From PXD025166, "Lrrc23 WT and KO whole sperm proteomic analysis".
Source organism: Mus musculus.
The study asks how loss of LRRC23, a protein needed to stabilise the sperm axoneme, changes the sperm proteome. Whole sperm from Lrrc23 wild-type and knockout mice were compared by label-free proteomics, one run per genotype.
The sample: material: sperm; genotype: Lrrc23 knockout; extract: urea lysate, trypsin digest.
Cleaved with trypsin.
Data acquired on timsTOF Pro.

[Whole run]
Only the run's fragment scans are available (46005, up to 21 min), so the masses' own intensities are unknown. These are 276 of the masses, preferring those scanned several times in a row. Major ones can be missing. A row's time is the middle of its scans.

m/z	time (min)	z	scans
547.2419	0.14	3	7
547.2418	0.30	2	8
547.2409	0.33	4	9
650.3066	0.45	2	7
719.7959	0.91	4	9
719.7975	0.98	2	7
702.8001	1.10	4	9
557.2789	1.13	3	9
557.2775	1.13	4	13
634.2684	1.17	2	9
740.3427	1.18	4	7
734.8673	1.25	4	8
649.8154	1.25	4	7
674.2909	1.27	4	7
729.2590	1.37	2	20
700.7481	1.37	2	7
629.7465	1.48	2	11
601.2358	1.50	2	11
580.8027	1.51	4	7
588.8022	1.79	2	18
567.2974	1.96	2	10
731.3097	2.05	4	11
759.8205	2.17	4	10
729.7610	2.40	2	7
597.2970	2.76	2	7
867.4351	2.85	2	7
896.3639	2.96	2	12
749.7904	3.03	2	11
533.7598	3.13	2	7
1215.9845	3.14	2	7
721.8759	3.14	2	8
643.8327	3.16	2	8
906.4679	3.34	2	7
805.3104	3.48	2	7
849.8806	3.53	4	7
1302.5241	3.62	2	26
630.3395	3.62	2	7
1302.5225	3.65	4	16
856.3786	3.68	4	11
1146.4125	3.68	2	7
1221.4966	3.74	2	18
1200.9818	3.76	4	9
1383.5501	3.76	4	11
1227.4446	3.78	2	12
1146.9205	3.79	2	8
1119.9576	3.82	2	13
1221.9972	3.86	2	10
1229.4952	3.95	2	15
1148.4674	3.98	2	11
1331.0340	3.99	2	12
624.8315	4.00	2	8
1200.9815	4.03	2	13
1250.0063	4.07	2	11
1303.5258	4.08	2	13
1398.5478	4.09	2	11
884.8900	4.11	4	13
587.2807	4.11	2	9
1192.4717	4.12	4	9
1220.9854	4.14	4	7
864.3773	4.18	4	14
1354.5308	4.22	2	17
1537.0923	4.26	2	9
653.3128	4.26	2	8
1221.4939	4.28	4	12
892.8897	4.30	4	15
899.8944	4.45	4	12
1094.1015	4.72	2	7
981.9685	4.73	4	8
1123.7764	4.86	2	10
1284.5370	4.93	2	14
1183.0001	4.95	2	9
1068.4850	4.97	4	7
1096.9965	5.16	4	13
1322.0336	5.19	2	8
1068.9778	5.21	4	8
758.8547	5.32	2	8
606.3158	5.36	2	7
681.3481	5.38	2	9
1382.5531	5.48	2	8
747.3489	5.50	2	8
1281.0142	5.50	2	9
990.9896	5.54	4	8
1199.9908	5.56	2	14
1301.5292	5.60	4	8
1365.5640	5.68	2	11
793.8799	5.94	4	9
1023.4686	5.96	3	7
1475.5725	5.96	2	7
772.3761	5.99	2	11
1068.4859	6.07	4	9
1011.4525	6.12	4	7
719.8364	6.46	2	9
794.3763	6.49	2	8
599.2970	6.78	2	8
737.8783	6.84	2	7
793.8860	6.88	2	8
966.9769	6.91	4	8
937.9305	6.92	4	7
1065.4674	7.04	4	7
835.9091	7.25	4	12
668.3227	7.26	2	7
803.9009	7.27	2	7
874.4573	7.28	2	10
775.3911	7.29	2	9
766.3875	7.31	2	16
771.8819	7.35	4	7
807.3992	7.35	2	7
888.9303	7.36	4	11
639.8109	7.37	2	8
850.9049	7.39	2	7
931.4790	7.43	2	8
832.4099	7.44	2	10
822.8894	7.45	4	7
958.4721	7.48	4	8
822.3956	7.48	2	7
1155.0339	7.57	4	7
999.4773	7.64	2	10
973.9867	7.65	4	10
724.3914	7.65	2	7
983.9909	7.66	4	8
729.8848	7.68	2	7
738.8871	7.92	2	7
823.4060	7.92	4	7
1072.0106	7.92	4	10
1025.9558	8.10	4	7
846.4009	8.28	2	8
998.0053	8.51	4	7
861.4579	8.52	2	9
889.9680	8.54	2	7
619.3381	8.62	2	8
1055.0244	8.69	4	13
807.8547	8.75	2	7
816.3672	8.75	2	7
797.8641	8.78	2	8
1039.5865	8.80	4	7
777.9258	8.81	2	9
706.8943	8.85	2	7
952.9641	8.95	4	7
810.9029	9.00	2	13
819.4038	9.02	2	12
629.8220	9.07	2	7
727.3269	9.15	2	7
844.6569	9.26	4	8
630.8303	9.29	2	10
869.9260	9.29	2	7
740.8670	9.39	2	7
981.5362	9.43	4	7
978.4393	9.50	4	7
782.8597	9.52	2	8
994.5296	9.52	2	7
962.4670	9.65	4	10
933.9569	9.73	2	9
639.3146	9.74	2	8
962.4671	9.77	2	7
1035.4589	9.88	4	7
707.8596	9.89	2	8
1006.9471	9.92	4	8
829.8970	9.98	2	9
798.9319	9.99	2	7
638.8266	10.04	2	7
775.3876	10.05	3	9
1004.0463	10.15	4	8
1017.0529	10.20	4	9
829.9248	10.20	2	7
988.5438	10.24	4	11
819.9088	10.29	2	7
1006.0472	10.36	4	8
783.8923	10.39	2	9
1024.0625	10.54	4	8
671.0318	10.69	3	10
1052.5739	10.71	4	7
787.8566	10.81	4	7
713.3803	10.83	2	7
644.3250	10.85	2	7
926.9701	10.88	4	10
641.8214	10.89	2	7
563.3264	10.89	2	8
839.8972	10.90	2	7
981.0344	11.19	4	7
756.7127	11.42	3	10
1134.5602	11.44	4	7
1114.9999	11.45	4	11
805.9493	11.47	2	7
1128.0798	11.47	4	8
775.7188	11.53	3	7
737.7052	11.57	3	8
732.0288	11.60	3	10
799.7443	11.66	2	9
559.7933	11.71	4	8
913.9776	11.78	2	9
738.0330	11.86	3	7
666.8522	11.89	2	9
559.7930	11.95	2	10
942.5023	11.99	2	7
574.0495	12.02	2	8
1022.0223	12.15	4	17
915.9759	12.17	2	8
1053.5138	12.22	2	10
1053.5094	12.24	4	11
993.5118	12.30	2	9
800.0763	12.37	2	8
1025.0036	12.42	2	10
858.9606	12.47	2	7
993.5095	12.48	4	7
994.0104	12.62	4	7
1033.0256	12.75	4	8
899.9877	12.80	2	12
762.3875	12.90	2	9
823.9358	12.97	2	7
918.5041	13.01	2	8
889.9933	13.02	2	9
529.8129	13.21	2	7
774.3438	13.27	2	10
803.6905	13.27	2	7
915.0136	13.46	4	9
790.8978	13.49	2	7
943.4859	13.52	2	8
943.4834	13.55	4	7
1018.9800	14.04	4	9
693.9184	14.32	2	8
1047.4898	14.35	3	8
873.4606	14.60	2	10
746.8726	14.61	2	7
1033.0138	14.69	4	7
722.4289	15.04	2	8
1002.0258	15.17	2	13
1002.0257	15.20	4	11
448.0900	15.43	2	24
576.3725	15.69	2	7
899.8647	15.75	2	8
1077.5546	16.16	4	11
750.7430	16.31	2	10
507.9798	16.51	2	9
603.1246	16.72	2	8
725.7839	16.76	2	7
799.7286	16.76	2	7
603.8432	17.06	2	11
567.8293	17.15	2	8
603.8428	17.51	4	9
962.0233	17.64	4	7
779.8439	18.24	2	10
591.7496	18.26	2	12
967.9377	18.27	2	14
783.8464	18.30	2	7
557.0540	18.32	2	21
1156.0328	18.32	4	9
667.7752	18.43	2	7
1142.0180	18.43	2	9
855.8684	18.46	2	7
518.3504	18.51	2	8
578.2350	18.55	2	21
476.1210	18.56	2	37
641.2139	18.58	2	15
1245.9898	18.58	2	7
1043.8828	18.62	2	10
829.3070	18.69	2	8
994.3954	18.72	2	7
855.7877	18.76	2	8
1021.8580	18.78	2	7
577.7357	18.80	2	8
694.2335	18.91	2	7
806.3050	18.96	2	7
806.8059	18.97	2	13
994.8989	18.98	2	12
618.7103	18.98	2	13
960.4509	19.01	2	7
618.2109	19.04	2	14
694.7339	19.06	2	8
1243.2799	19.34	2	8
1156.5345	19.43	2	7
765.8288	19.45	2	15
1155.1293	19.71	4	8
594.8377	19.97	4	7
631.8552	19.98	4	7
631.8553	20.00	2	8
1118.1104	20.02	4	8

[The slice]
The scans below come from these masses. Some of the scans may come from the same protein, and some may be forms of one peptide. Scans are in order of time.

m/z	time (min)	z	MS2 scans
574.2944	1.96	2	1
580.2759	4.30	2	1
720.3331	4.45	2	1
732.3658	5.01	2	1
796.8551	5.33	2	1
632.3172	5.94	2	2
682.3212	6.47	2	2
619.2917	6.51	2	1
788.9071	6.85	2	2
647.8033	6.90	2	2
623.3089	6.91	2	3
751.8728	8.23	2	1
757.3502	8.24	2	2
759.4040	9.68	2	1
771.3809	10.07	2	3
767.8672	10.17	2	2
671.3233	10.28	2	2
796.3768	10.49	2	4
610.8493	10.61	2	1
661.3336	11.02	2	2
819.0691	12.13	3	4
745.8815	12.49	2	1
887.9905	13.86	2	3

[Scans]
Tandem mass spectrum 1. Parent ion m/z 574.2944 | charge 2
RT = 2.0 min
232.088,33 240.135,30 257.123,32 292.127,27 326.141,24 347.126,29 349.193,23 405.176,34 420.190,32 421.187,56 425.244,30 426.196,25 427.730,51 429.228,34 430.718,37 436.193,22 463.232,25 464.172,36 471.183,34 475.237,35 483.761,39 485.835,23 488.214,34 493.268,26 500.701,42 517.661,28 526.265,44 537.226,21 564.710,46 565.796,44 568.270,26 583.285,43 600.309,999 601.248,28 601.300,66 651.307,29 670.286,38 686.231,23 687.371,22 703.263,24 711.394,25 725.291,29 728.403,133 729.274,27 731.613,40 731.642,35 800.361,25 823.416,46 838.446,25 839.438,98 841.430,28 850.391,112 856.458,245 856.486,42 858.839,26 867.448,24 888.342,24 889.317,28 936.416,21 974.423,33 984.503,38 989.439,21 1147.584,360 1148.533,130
Best candidate: YQQKPGSSPR
Assignment confidence: moderate
From: Immunoglobulin kappa variable 4-55 (Igkv4-55, A0A0B4J1I9), if the peptide is right
Fragment ions: 257.123 -> internal QQ, 292.127 -> b2, 420.190 -> b3, 426.196 -> internal PGSSP, 483.761 -> y9-H2O++, 583.285 -> y6-NH3, 600.309 -> y6, 728.403 -> y7, 838.446 -> y8-H2O, 839.438 -> y8-NH3, 856.458 -> y8, 984.503 -> y9, 1147.584 -> parent

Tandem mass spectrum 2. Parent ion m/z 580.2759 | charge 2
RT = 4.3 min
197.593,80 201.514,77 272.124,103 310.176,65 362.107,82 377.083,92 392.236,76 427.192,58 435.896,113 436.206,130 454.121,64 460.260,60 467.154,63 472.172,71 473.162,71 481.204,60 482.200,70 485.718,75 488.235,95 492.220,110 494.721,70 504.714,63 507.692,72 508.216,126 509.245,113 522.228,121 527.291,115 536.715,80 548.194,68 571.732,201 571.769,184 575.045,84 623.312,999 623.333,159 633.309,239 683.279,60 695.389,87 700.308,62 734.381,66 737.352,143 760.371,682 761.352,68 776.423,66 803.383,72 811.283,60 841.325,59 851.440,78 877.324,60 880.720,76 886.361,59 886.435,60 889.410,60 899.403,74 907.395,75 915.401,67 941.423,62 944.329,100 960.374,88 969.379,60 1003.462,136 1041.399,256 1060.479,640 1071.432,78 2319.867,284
Best candidate: VGNEHYDVAR
Assignment confidence: very strong
From: ATP synthase F(1) complex catalytic subunit beta, mitochondrial (Atp5f1b, P56480)
Fragment ions: 436.206 -> y7-H2O++, 460.260 -> y4, 522.228 -> y9-NH3++, 571.769 -> parent-NH3++, 623.312 -> y5, 683.279 -> b6-NH3, 700.308 -> b6, 760.371 -> y6, 889.410 -> y7, 1003.462 -> y8, 1060.479 -> y9

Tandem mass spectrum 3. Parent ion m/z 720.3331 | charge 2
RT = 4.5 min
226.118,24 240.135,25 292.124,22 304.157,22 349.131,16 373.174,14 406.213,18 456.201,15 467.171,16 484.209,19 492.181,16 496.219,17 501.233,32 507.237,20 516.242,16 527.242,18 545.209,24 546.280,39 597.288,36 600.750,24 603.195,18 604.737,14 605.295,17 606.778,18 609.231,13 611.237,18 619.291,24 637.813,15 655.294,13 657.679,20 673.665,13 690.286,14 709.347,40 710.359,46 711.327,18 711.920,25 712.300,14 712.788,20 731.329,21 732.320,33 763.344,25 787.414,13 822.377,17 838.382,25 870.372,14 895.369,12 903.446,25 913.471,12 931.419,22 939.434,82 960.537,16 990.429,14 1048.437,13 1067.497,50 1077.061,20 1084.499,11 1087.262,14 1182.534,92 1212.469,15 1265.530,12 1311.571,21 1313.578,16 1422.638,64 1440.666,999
Best candidate: KEDQTEYLEER
Assignment confidence: very strong
From: Heat shock protein HSP 90-alpha (Hsp90aa1, P07901) (or a close relative)
Fragment ions: 240.135 -> b2-H2O, 304.157 -> y2, 373.174 -> b3, 484.209 -> b4-NH3, 501.233 -> b4, 546.280 -> y4, 709.347 -> y5, 711.327 -> parent-H2O++, 731.329 -> b6, 838.382 -> y6, 939.434 -> y7, 990.429 -> b8-NH3, 1067.497 -> y8, 1182.534 -> y9, 1265.530 -> b10, 1311.571 -> y10

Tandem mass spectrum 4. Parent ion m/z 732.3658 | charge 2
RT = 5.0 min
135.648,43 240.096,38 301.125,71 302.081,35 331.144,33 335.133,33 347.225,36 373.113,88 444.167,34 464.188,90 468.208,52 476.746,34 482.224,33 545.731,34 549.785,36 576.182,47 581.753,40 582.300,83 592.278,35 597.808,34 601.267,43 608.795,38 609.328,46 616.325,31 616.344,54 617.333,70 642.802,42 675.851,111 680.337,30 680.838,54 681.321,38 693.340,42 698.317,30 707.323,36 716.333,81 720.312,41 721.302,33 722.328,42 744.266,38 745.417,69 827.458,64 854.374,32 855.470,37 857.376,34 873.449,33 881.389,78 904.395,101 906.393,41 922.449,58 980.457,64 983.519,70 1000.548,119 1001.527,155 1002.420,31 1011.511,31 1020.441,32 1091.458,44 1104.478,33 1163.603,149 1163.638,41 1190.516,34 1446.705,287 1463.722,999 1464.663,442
Best candidate: NWYQQKPDGTVK
Assignment confidence: weak
From: MAb 31C6 light chain (LC, A0A0B6VQ20), if the peptide is right
Fragment ions: 301.125 -> b2, 347.225 -> y3, 464.188 -> b3, 582.300 -> y10++, 601.267 -> b10-NH3++, 616.325 -> y6, 720.312 -> b5, 855.470 -> y8-NH3, 983.519 -> y9-NH3, 1000.548 -> y9, 1163.603 -> y10, 1463.722 -> parent

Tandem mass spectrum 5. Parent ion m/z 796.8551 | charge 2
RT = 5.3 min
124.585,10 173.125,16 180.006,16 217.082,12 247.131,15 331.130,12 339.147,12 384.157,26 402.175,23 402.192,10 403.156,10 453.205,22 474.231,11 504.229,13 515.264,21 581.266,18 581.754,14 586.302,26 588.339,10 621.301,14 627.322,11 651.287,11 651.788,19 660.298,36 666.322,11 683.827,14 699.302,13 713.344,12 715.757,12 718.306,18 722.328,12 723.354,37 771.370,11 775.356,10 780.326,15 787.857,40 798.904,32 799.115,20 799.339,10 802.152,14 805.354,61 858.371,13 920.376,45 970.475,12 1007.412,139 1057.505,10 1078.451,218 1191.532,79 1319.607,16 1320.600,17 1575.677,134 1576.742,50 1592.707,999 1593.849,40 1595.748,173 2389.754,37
Best candidate: C[+57.0215]LQIASDSHQYDR
Assignment confidence: very strong
From: Protein-L-isoaspartate O-methyltransferase domain-containing protein 1 (Pcmtd1, P59913)
Fragment ions: 402.175 -> b3, 453.205 -> y3, 515.264 -> b4, 581.266 -> y4, 586.302 -> b5, 651.287 -> y11-H2O++, 651.788 -> y11-NH3++, 660.298 -> y11++, 787.857 -> parent-H2O++, 805.354 -> y6, 858.371 -> b8-NH3, 920.376 -> y7, 1007.412 -> y8, 1078.451 -> y9, 1191.532 -> y10, 1319.607 -> y11, 1320.600 -> y11 M+1, 1592.707 -> parent

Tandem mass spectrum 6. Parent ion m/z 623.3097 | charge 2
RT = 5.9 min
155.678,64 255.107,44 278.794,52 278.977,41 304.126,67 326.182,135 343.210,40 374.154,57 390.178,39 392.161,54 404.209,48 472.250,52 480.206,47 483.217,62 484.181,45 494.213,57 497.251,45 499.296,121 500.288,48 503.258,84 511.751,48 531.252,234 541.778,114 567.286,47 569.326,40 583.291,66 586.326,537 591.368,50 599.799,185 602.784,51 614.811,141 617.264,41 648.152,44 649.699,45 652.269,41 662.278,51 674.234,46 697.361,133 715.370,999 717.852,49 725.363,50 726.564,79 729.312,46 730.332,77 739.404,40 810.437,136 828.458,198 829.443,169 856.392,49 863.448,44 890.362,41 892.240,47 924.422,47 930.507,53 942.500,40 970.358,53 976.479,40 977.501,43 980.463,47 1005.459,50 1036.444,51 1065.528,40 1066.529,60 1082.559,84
Best candidate: YAS[-18.0106]NLESGVPAR
Assignment confidence: strong
From: a variant or close relative of MAb 31C6 light chain (LC, A0A0B6VQ20)
Fragment ions: 255.107 -> internal AS[-18.0106]N, 304.126 -> b3, 326.182 -> y3-NH3, 343.210 -> y3, 497.251 -> y10-H2O++, 499.296 -> y5, 503.258 -> a5, 531.252 -> b5, 541.778 -> y11++, 586.326 -> y6, 614.811 -> parent-NH3++, 697.361 -> y7-H2O, 715.370 -> y7, 729.312 -> b7-H2O, 810.437 -> y8-H2O, 828.458 -> y8, 942.500 -> y9, 1065.528 -> y11-NH3, 1082.559 -> y11

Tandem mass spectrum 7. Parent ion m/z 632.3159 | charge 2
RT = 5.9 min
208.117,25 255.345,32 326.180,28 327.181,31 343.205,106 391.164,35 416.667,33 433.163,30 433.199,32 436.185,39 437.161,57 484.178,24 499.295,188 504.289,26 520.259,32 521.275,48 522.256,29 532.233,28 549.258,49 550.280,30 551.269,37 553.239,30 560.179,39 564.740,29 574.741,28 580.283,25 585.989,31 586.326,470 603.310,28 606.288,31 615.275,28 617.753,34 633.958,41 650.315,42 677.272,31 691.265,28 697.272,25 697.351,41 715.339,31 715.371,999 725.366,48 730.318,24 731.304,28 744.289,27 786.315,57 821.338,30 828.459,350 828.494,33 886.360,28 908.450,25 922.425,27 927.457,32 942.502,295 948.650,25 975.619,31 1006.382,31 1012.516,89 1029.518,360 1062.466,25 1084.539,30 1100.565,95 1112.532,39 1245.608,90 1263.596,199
Compared with scan 6, this peptide measures about 18.01 Da heavier. The peaks in common include that scan's y3, y5, y6, y7, y8 and y9. Moved by the same mass: that scan's b5 to 549.258, y11 to 1100.565.
Best candidate: YASNLESGVPAR
Assignment confidence: very strong
From: a variant or close relative of MAb 31C6 light chain (LC, A0A0B6VQ20)
Fragment ions: 326.180 -> y3-NH3, 343.205 -> y3, 436.185 -> b4, 499.295 -> y5, 532.233 -> b5-NH3, 549.258 -> b5, 586.326 -> y6, 697.351 -> y7-H2O, 715.371 -> y7, 828.459 -> y8, 942.502 -> y9, 1012.516 -> y10-NH3, 1029.518 -> y10, 1100.565 -> y11

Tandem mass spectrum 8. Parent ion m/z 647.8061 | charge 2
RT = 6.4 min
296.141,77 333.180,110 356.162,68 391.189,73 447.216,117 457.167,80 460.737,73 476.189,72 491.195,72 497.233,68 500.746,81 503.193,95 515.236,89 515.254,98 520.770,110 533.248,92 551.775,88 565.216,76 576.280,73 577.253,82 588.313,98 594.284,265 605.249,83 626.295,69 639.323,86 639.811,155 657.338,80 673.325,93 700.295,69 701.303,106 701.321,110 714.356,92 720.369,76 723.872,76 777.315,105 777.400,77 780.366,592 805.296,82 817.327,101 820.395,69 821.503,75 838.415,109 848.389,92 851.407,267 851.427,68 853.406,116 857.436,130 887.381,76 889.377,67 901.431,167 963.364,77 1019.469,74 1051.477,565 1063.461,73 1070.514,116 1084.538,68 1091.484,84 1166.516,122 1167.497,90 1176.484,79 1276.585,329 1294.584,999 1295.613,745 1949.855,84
Best candidate: KDAEAWFNE[+57.0215]K
Assignment confidence: weak
Competing matches: KDAEAWFNEK[+57.0215] - very weak
From: Keratin, type I cytoskeletal 10 (KRT10, P13645, Homo sapiens) (or a close relative), a common contaminant, if the peptide is right
Fragment ions for the first candidate: 333.180 -> y2, 447.216 -> y3, 497.233 -> b5-H2O, 515.254 -> b5, 576.280 -> y4-H2O, 577.253 -> y4-NH3, 594.284 -> y4, 673.325 -> a6, 701.321 -> b6, 780.366 -> y5, 820.395 -> a7, 848.389 -> b7, 851.407 -> y6, 1051.477 -> y8, 1166.516 -> y9

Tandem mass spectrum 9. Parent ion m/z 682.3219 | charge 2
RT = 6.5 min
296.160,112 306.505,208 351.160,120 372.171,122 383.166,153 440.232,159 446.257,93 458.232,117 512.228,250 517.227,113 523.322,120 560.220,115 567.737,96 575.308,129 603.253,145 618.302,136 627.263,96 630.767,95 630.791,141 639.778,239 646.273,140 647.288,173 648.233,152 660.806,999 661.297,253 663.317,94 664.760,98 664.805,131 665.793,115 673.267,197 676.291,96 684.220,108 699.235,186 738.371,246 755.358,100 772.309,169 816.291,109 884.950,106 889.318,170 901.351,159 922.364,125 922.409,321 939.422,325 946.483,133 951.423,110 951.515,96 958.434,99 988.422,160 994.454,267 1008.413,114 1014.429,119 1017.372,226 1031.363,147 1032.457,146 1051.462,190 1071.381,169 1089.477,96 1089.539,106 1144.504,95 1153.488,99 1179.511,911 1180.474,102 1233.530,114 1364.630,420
Best candidate: ALE[-18.0106]ESNYELEGK
Assignment confidence: very weak
Competing matches: ALEE[-18.0106]SNYELEGK - very weak; ALEES[-18.0106]NYELEGK - very weak
From: Keratin, type I cytoskeletal 10 (KRT10, P13645, Homo sapiens) (or a close relative), a common contaminant
Fragment ions for the first candidate: 296.160 -> b3, 446.257 -> y4, 512.228 -> b5, 575.308 -> y5, 738.371 -> y6, 772.309 -> b7-NH3, 901.351 -> b8-NH3, 922.409 -> y8-NH3, 1014.429 -> b9-NH3, 1051.462 -> y9-NH3, 1179.511 -> y10

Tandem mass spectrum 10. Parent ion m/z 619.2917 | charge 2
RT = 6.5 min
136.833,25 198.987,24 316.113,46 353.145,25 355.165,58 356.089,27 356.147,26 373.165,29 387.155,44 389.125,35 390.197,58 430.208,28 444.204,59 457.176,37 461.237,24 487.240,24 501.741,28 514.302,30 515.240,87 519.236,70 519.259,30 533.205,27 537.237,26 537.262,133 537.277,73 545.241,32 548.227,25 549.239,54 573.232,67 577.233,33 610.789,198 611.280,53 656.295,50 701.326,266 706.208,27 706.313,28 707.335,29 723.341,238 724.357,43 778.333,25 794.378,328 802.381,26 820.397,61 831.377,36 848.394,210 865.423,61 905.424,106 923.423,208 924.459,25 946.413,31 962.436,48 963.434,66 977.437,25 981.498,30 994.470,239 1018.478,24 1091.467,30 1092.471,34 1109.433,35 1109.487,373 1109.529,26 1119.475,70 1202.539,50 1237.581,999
Best candidate: KDAEAWFNEK
Assignment confidence: very strong
From: Keratin, type I cytoskeletal 10 (KRT10, P13645, Homo sapiens) (or a close relative), a common contaminant
Fragment ions: 316.113 -> internal DAE, 373.165 -> y3-NH3, 390.197 -> y3, 444.204 -> b4, 515.240 -> b5, 519.236 -> internal AWFN, 519.259 -> y4-H2O, 537.237 -> b9-H2O++, 537.262 -> y4, 610.789 -> parent-NH3++, 701.326 -> b6, 706.313 -> y5-NH3, 723.341 -> y5, 794.378 -> y6, 820.397 -> a7, 831.377 -> b7-NH3, 848.394 -> b7, 905.424 -> y7-H2O, 923.423 -> y7, 962.436 -> b8, 977.437 -> y8-NH3, 994.470 -> y8, 1091.467 -> b9, 1092.471 -> y9-NH3, 1109.487 -> y9, 1237.581 -> parent

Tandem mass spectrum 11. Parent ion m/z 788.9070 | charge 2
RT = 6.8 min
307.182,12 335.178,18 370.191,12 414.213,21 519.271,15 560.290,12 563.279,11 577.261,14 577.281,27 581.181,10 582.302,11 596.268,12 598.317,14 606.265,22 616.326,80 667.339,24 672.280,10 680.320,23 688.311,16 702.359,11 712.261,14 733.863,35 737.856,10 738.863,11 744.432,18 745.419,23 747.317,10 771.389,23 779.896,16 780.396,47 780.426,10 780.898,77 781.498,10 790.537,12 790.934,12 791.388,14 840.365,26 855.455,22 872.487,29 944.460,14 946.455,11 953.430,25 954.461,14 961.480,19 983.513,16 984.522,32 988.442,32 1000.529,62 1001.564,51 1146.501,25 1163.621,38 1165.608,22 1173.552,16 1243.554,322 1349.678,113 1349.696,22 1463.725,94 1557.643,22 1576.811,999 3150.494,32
Best candidate: LNWYQQKPDGTVK
Assignment confidence: very strong
From: MAb 31C6 light chain (LC, A0A0B6VQ20)
Fragment ions: 414.213 -> b3, 519.271 -> y5, 577.281 -> b4, 582.302 -> y10++, 598.317 -> y6-H2O, 606.265 -> internal WYQQ, 616.326 -> y6, 688.311 -> b5-NH3, 744.432 -> y7, 779.896 -> parent-H2O++, 780.396 -> parent-NH3++, 780.898 -> parent-NH3++ M+1, 855.455 -> y8-NH3, 872.487 -> y8, 944.460 -> b7-NH3, 961.480 -> b7, 983.513 -> y9-NH3, 1000.529 -> y9, 1163.621 -> y10, 1173.552 -> b9, 1349.678 -> y11, 1463.725 -> y12, 1576.811 -> parent

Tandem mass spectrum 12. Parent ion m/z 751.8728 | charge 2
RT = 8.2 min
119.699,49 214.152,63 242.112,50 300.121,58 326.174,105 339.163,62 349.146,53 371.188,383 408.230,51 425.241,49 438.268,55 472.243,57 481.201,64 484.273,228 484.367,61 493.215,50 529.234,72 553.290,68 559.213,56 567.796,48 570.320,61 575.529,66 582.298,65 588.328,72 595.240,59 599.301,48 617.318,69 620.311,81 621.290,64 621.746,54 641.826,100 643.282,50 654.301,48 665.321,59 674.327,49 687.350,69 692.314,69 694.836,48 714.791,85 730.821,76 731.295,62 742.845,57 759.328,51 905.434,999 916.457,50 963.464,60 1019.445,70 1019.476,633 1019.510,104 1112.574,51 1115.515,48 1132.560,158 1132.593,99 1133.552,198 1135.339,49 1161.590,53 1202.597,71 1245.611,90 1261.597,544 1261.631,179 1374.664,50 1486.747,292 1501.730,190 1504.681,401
Best candidate: [+57.0215]-AIEINPDSAQPYK
Assignment confidence: weak
From: Hsc70-interacting protein (St13, Q99L47), if the peptide is right
Fragment ions: 214.152 -> a2, 371.188 -> b3, 484.273 -> b4, 905.434 -> y8, 1019.476 -> y9, 1115.515 -> y10-NH3, 1132.560 -> y10, 1261.597 -> y11, 1374.664 -> y12

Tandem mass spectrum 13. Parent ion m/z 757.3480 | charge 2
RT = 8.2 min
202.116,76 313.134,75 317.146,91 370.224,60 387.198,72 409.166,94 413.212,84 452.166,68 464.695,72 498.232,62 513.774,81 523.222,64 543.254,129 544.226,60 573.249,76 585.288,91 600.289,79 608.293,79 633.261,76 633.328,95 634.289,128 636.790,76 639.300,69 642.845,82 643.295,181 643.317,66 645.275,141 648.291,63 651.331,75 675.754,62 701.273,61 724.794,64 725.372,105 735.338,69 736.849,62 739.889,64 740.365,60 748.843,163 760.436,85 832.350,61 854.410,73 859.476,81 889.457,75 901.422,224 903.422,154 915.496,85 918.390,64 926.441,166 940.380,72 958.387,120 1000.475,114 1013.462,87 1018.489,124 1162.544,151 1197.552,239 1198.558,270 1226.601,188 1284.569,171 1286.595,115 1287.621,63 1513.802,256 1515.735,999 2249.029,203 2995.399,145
Best candidate: TQSPSSMYASLGER
Assignment confidence: moderate
From: a variant or close relative of MAb 31C6 light chain (LC, A0A0B6VQ20), if the peptide is right
Fragment ions: 202.116 -> a2, 317.146 -> b3, 498.232 -> y9-H2O++, 634.289 -> y12-NH3++, 748.843 -> parent-NH3++, 926.441 -> y8, 1013.462 -> y9, 1197.552 -> y11, 1198.558 -> y11 M+1, 1284.569 -> y12

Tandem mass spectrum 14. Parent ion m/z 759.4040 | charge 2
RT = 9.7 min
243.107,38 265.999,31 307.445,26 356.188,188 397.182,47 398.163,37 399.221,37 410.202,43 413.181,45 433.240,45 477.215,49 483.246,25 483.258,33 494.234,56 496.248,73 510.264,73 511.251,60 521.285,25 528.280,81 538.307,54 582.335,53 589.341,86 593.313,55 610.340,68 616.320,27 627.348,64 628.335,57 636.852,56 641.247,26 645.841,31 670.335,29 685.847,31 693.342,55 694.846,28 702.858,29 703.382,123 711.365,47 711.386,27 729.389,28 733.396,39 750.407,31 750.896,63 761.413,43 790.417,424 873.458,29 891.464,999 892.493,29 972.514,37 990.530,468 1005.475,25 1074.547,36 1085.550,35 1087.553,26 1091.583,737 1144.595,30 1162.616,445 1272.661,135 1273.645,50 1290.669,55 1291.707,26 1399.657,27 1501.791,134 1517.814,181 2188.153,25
Best candidate: LNQATVTSNRPGLF
Assignment confidence: very strong
From: Cytochrome c oxidase subunit 2 (Mtco2, P00405)
Fragment ions: 243.107 -> internal NQ, 356.188 -> b3, 410.202 -> b4-NH3, 433.240 -> y4, 510.264 -> b5-H2O, 511.251 -> b5-NH3, 528.280 -> b5, 589.341 -> y5, 627.348 -> b6, 645.841 -> y12++, 702.858 -> y13++, 703.382 -> y6, 711.365 -> b7-NH3, 750.407 -> parent-H2O++, 750.896 -> parent-NH3++, 790.417 -> y7, 873.458 -> y8-H2O, 891.464 -> y8, 972.514 -> y9-H2O, 990.530 -> y9, 1074.547 -> y10-NH3, 1085.550 -> b10, 1091.583 -> y10, 1144.595 -> y11-H2O, 1162.616 -> y11, 1272.661 -> y12-H2O, 1273.645 -> y12-NH3, 1290.669 -> y12

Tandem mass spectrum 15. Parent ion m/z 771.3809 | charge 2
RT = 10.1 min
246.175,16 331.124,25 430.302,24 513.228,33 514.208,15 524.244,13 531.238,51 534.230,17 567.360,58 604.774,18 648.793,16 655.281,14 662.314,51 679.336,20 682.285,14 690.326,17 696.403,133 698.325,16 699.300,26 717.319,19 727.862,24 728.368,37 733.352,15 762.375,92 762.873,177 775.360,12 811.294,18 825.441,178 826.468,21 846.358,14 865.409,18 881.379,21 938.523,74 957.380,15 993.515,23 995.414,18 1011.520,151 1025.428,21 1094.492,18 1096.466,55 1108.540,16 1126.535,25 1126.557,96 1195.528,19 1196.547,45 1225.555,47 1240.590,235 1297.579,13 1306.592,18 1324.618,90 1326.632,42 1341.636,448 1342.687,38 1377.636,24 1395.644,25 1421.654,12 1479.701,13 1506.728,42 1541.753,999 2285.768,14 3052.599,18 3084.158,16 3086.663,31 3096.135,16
Best candidate: SLTNDWEEHLAVK
Assignment confidence: very strong
From: Heat shock protein HSP 90-alpha (Hsp90aa1, P07901)
Fragment ions: 331.124 -> internal TND, 430.302 -> y4, 513.228 -> b5-H2O, 514.208 -> b5-NH3, 531.238 -> b5, 567.360 -> y5, 648.793 -> b11++, 662.314 -> y11-H2O++, 696.403 -> y6, 698.325 -> b12++, 699.300 -> b6-H2O, 717.319 -> b6, 727.862 -> y12++, 728.368 -> y12++ M+1, 762.375 -> parent-H2O++, 762.873 -> parent-NH3++, 825.441 -> y7, 846.358 -> b7, 957.380 -> b8-H2O, 993.515 -> y8-H2O, 1011.520 -> y8, 1108.540 -> y9-H2O, 1126.557 -> y9, 1225.555 -> b10, 1240.590 -> y10, 1324.618 -> y11-NH3, 1341.636 -> y11, 1377.636 -> b12-H2O, 1395.644 -> b12, 1541.753 -> parent

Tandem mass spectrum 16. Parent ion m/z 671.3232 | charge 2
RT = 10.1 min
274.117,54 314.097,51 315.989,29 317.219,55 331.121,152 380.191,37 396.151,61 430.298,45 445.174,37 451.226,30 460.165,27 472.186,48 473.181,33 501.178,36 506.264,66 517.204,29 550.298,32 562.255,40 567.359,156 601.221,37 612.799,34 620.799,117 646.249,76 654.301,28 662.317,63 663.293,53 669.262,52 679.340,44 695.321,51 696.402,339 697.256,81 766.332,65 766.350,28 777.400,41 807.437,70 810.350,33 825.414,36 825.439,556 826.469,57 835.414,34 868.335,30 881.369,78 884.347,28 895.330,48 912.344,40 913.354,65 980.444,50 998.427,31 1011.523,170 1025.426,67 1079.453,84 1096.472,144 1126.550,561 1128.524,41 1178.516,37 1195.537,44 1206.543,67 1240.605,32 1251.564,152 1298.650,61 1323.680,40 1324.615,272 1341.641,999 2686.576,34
Compared with scan 15, this peptide measures about 200.12 Da lighter. The peaks in common include that scan's y4, y5, y6, y7, y8, y9 and y10. Shifted by that mass: that scan's b5 to 331.121 (b3 here), b6 to 517.204 (b4 here), b7 to 646.249 (b5 here), b10 to 1025.426 (b8 here), b12 to 1195.537 (b10 here).
Best candidate: TNDWEEHLAVK
Assignment confidence: very strong
From: Heat shock protein HSP 90-alpha (Hsp90aa1, P07901)
Fragment ions: 314.097 -> b3-NH3, 317.219 -> y3, 331.121 -> b3, 380.191 -> internal EHL, 396.151 -> internal EEH, 430.298 -> y4, 445.174 -> internal WEE, 451.226 -> internal EHLA, 506.264 -> y8++, 517.204 -> b4, 567.359 -> y5, 620.799 -> y10++, 646.249 -> b5, 662.317 -> parent-H2O++, 696.402 -> y6, 807.437 -> y7-H2O, 825.439 -> y7, 884.347 -> a7, 895.330 -> b7-NH3, 912.344 -> b7, 1011.523 -> y8, 1025.426 -> b8, 1079.453 -> b9-NH3, 1096.472 -> b9, 1126.550 -> y9, 1178.516 -> b10-NH3, 1195.537 -> b10, 1240.605 -> y10, 1341.641 -> parent

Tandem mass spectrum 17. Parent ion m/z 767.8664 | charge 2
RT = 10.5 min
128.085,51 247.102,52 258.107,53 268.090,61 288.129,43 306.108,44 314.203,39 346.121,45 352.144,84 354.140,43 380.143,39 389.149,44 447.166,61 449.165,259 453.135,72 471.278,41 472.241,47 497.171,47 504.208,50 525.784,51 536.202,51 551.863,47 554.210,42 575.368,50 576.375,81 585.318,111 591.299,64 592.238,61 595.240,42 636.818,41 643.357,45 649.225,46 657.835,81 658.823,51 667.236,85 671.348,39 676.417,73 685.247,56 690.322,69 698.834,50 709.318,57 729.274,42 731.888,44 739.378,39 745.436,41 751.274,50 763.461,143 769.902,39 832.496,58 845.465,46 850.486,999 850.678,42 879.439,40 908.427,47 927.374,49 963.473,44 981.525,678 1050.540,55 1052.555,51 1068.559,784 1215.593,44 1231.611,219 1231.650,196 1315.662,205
Best candidate: DSTYSMSSTLTLTK
Assignment confidence: very strong
From: MAb 31C6 light chain (LC, A0A0B6VQ20)
Fragment ions: 449.165 -> b4-H2O, 525.784 -> y10-H2O++, 536.202 -> b5-H2O, 554.210 -> b5, 575.368 -> y5, 657.835 -> y12-H2O++, 667.236 -> b6-H2O, 676.417 -> y6, 685.247 -> b6, 745.436 -> y7-H2O, 763.461 -> y7, 850.486 -> y8, 981.525 -> y9, 1050.540 -> y10-H2O, 1068.559 -> y10, 1231.611 -> y11, 1315.662 -> y12-NH3

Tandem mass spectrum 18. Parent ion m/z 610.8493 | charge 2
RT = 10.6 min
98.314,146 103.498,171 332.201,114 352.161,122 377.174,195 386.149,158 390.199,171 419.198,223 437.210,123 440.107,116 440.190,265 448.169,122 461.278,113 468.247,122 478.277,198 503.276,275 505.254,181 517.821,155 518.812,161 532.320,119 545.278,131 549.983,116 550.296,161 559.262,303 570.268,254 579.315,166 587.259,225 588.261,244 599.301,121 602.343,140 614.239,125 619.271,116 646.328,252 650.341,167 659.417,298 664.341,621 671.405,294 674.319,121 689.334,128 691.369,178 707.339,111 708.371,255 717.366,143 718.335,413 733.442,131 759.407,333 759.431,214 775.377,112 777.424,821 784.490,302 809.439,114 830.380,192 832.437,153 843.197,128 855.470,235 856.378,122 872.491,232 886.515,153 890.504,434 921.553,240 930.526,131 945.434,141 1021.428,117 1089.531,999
Best candidate: [+57.0215]-ELHINLIPSK
Assignment confidence: moderate
Competing matches: E[+57.0215]LHINLIPSK - very weak
From: Heat shock protein HSP 90-alpha (Hsp90aa1, P07901)
Fragment ions for the first candidate: 419.198 -> b3-H2O, 437.210 -> b3, 461.278 -> y8++, 478.277 -> internal LHIN, 517.821 -> y9++, 550.296 -> b4, 602.343 -> parent-NH3++, 646.328 -> b5-H2O, 664.341 -> b5, 671.405 -> y6, 759.407 -> b6-H2O, 777.424 -> b6, 784.490 -> y7, 872.491 -> b7-H2O, 890.504 -> b7, 921.553 -> y8

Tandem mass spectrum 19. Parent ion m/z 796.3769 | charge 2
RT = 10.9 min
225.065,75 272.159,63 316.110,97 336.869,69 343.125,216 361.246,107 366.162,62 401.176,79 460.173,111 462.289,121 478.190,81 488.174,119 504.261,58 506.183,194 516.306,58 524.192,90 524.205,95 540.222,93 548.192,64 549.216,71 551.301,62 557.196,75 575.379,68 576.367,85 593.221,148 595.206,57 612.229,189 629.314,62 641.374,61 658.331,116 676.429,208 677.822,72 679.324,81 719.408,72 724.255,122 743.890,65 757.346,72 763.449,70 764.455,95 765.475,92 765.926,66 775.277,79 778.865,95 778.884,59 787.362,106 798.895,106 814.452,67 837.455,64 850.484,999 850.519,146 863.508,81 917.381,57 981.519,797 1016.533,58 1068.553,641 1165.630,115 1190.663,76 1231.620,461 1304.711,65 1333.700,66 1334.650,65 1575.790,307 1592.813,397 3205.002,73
Against scan 17, this peptide measures about 57.02 Da heavier. The peaks in common include scan 17's y5, y6, y7, y8, y9, y10 and y11.
Best candidate: [+57.0215]-DSTYSMSSTLTLTK
Assignment confidence: weak
Competing matches: D[+57.0215]STYSMSSTLTLTK - very weak
From: MAb 31C6 light chain (LC, A0A0B6VQ20), if the peptide is right
Fragment ions for the first candidate: 343.125 -> b3-H2O, 361.246 -> y3, 462.289 -> y4, 506.183 -> b4-H2O, 524.205 -> b4, 575.379 -> y5, 593.221 -> b5-H2O, 658.331 -> y12-NH3++, 676.429 -> y6, 724.255 -> b6-H2O, 763.449 -> y7, 787.362 -> parent-H2O++, 850.484 -> y8, 981.519 -> y9, 1068.553 -> y10, 1231.620 -> y11

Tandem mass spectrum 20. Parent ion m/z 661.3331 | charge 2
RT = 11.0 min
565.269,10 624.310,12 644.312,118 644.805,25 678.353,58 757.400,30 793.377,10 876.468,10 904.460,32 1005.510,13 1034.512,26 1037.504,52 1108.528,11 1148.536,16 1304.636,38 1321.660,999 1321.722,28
Best candidate: [+57.0215]-RAPFDLFENR
Assignment confidence: strong
From: Heat shock protein HSP 90-alpha (Hsp90aa1, P07901)
Fragment ions: 565.269 -> y4, 644.312 -> b5, 678.353 -> y5, 757.400 -> b6, 793.377 -> y6, 876.468 -> a7, 904.460 -> b7, 1037.504 -> y8, 1108.528 -> y9, 1321.660 -> parent

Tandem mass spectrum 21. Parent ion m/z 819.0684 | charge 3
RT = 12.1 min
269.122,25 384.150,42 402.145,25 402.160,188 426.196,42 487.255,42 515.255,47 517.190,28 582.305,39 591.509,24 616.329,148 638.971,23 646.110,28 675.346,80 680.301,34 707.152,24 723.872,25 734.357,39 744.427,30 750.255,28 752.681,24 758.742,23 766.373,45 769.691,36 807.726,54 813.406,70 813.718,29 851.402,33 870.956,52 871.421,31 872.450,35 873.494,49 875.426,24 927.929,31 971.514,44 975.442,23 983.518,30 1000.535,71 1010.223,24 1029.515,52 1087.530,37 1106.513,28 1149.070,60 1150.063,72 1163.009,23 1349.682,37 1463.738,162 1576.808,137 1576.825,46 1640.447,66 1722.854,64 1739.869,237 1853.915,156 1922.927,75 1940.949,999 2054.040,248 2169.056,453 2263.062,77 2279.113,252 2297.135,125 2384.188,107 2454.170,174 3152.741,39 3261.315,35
Relative to scan 11, this peptide measures about 878.38 Da heavier. The peaks in common include scan 11's y6, y7, y9, y10++, y11 and y12.
Best candidate: ASQDISNYLNWYQQKPDGTVK
Assignment confidence: very strong
From: MAb 31C6 light chain (LC, A0A0B6VQ20)
Fragment ions: 269.122 -> b3-H2O, 384.150 -> b4-H2O, 402.160 -> b4, 515.255 -> b5, 582.305 -> y10++, 616.329 -> y6, 675.346 -> y11++, 744.427 -> y7, 766.373 -> y19+++, 813.406 -> parent-NH3+++, 975.442 -> b9-NH3, 983.518 -> y9-NH3, 1000.535 -> y9, 1106.513 -> b10, 1149.070 -> y19++, 1349.682 -> y11, 1463.738 -> y12, 1576.808 -> y13, 1722.854 -> y14-NH3, 1739.869 -> y14, 1853.915 -> y15, 1922.927 -> y16-H2O, 1940.949 -> y16, 2054.040 -> y17, 2169.056 -> y18, 2279.113 -> y19-H2O, 2297.135 -> y19, 2384.188 -> y20

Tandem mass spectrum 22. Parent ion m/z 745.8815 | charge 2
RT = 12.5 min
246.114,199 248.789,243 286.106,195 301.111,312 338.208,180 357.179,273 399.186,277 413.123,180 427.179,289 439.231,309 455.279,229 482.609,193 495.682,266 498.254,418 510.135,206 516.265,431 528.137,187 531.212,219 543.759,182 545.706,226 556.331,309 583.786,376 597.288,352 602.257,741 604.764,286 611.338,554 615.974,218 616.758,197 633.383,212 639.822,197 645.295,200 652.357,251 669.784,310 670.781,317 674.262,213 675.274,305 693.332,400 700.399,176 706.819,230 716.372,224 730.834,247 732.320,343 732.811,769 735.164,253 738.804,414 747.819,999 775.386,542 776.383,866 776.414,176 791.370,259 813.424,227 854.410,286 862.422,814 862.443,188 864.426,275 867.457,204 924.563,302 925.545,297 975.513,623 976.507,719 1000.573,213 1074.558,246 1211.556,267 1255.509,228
Best candidate: LSESVLSPPC[+57.0215]FVR
Assignment confidence: strong
From: Ubiquitin carboxyl-terminal hydrolase 7 (Usp7, Q6A4J8)
Fragment ions: 399.186 -> b4-H2O, 498.254 -> b5-H2O, 516.265 -> b5, 611.338 -> b6-H2O, 716.372 -> b7, 775.386 -> y6, 813.424 -> b8, 862.422 -> y7, 975.513 -> y8, 1074.558 -> y9

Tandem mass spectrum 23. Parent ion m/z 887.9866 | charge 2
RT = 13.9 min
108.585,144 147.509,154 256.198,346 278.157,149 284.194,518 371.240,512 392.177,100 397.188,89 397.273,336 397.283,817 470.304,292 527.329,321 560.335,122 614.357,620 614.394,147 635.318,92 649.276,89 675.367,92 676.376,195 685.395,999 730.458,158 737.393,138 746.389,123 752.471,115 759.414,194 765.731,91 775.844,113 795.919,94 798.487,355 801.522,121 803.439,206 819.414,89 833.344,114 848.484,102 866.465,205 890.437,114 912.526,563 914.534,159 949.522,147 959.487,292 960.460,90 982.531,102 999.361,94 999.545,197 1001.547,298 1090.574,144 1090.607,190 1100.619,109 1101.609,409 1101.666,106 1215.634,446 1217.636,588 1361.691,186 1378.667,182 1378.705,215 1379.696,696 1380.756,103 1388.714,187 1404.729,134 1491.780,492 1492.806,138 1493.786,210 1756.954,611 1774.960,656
Best candidate: [+57.0215]-LLIYDTSNLASGVPVR
Assignment confidence: weak
From: Immunoglobulin kappa variable 4-55 (Igkv4-55, A0A0B4J1I9), if the peptide is right
Fragment ions: 256.198 -> a2, 284.194 -> b2, 371.240 -> y3, 397.283 -> b3, 470.304 -> y4, 527.329 -> y5, 560.335 -> b4, 614.357 -> y6, 675.367 -> b5, 685.395 -> y7, 737.393 -> y14-H2O++, 746.389 -> y14++, 798.487 -> y8, 912.526 -> y9, 959.487 -> b8-H2O, 960.460 -> b8-NH3, 982.531 -> y10-NH3, 999.545 -> y10, 1090.574 -> b9, 1100.619 -> y11, 1215.634 -> y12, 1361.691 -> y13-NH3, 1378.705 -> y13, 1404.729 -> b13, 1491.780 -> y14, 1774.960 -> parent

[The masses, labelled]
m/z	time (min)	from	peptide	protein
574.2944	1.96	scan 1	YQQKPGSSPR (uncertain)	Igkv4-55, if the peptide is right
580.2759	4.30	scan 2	VGNEHYDVAR	Atp5f1b
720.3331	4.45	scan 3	KEDQTEYLEER	Hsp90aa1 (or a close relative)
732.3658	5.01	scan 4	NWYQQKPDGTVK (only a guess)	MAb 31C6 light chain (A0A0B6VQ20), if the peptide is right
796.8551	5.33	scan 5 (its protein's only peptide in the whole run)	C[+57.0215]LQIASDSHQYDR	Pcmtd1 (rests on one peptide)
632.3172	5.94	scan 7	YASNLESGVPAR	a variant or close relative of MAb 31C6 light chain (A0A0B6VQ20)
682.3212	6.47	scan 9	ALE[-18.0106]ESNYELEGK (site uncertain)	KRT10 of Homo sapiens (or a close relative), a contaminant
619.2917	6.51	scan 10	KDAEAWFNEK	KRT10 of Homo sapiens (or a close relative), a contaminant
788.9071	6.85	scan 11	LNWYQQKPDGTVK	MAb 31C6 light chain (A0A0B6VQ20)
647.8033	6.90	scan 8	KDAEAWFNE[+57.0215]K (uncertain)	KRT10 of Homo sapiens (or a close relative), a contaminant, if the peptide is right
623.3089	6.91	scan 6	YAS[-18.0106]NLESGVPAR	a variant or close relative of MAb 31C6 light chain (A0A0B6VQ20)
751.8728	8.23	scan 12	[+57.0215]-AIEINPDSAQPYK (only a guess)	St13, if the peptide is right
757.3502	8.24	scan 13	TQSPSSMYASLGER (uncertain)	a variant or close relative of MAb 31C6 light chain (A0A0B6VQ20), if the peptide is right
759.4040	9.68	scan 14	LNQATVTSNRPGLF	Mtco2
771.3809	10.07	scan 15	SLTNDWEEHLAVK	Hsp90aa1
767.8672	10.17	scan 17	DSTYSMSSTLTLTK	MAb 31C6 light chain (A0A0B6VQ20)
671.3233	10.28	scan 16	TNDWEEHLAVK	Hsp90aa1
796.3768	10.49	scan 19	[+57.0215]-DSTYSMSSTLTLTK (uncertain)	MAb 31C6 light chain (A0A0B6VQ20), if the peptide is right
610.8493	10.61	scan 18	[+57.0215]-ELHINLIPSK (site uncertain)	Hsp90aa1
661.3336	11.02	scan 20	[+57.0215]-RAPFDLFENR	Hsp90aa1
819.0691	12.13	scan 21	ASQDISNYLNWYQQKPDGTVK	MAb 31C6 light chain (A0A0B6VQ20)
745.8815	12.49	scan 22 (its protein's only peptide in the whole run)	LSESVLSPPC[+57.0215]FVR	Usp7 (rests on one peptide)
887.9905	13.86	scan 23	[+57.0215]-LLIYDTSNLASGVPVR (uncertain)	Igkv4-55, if the peptide is right

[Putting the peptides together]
- Scans 3, 15, 16, 18 and 20: 5 peptides of Heat shock protein HSP 90-alpha (Hsp90aa1, P07901). These scans cover residues 75-84, 191-201, 316-328 and 347-356 of its 733 residues. 1 of the peptides could also come from a close relative.
- Scans 6, 7, 11, 17 and 21: 4 peptides of MAb 31C6 light chain (LC, A0A0B6VQ20) or of its close relatives. Scans 4, 13 and 19 may belong here too.
- Scans 9 and 10: 2 peptides of Keratin, type I cytoskeletal 10 (KRT10, P13645, Homo sapiens), a common contaminant. These scans cover residues 166-177 and 334-343 of its 584 residues. Scan 8 may belong here too.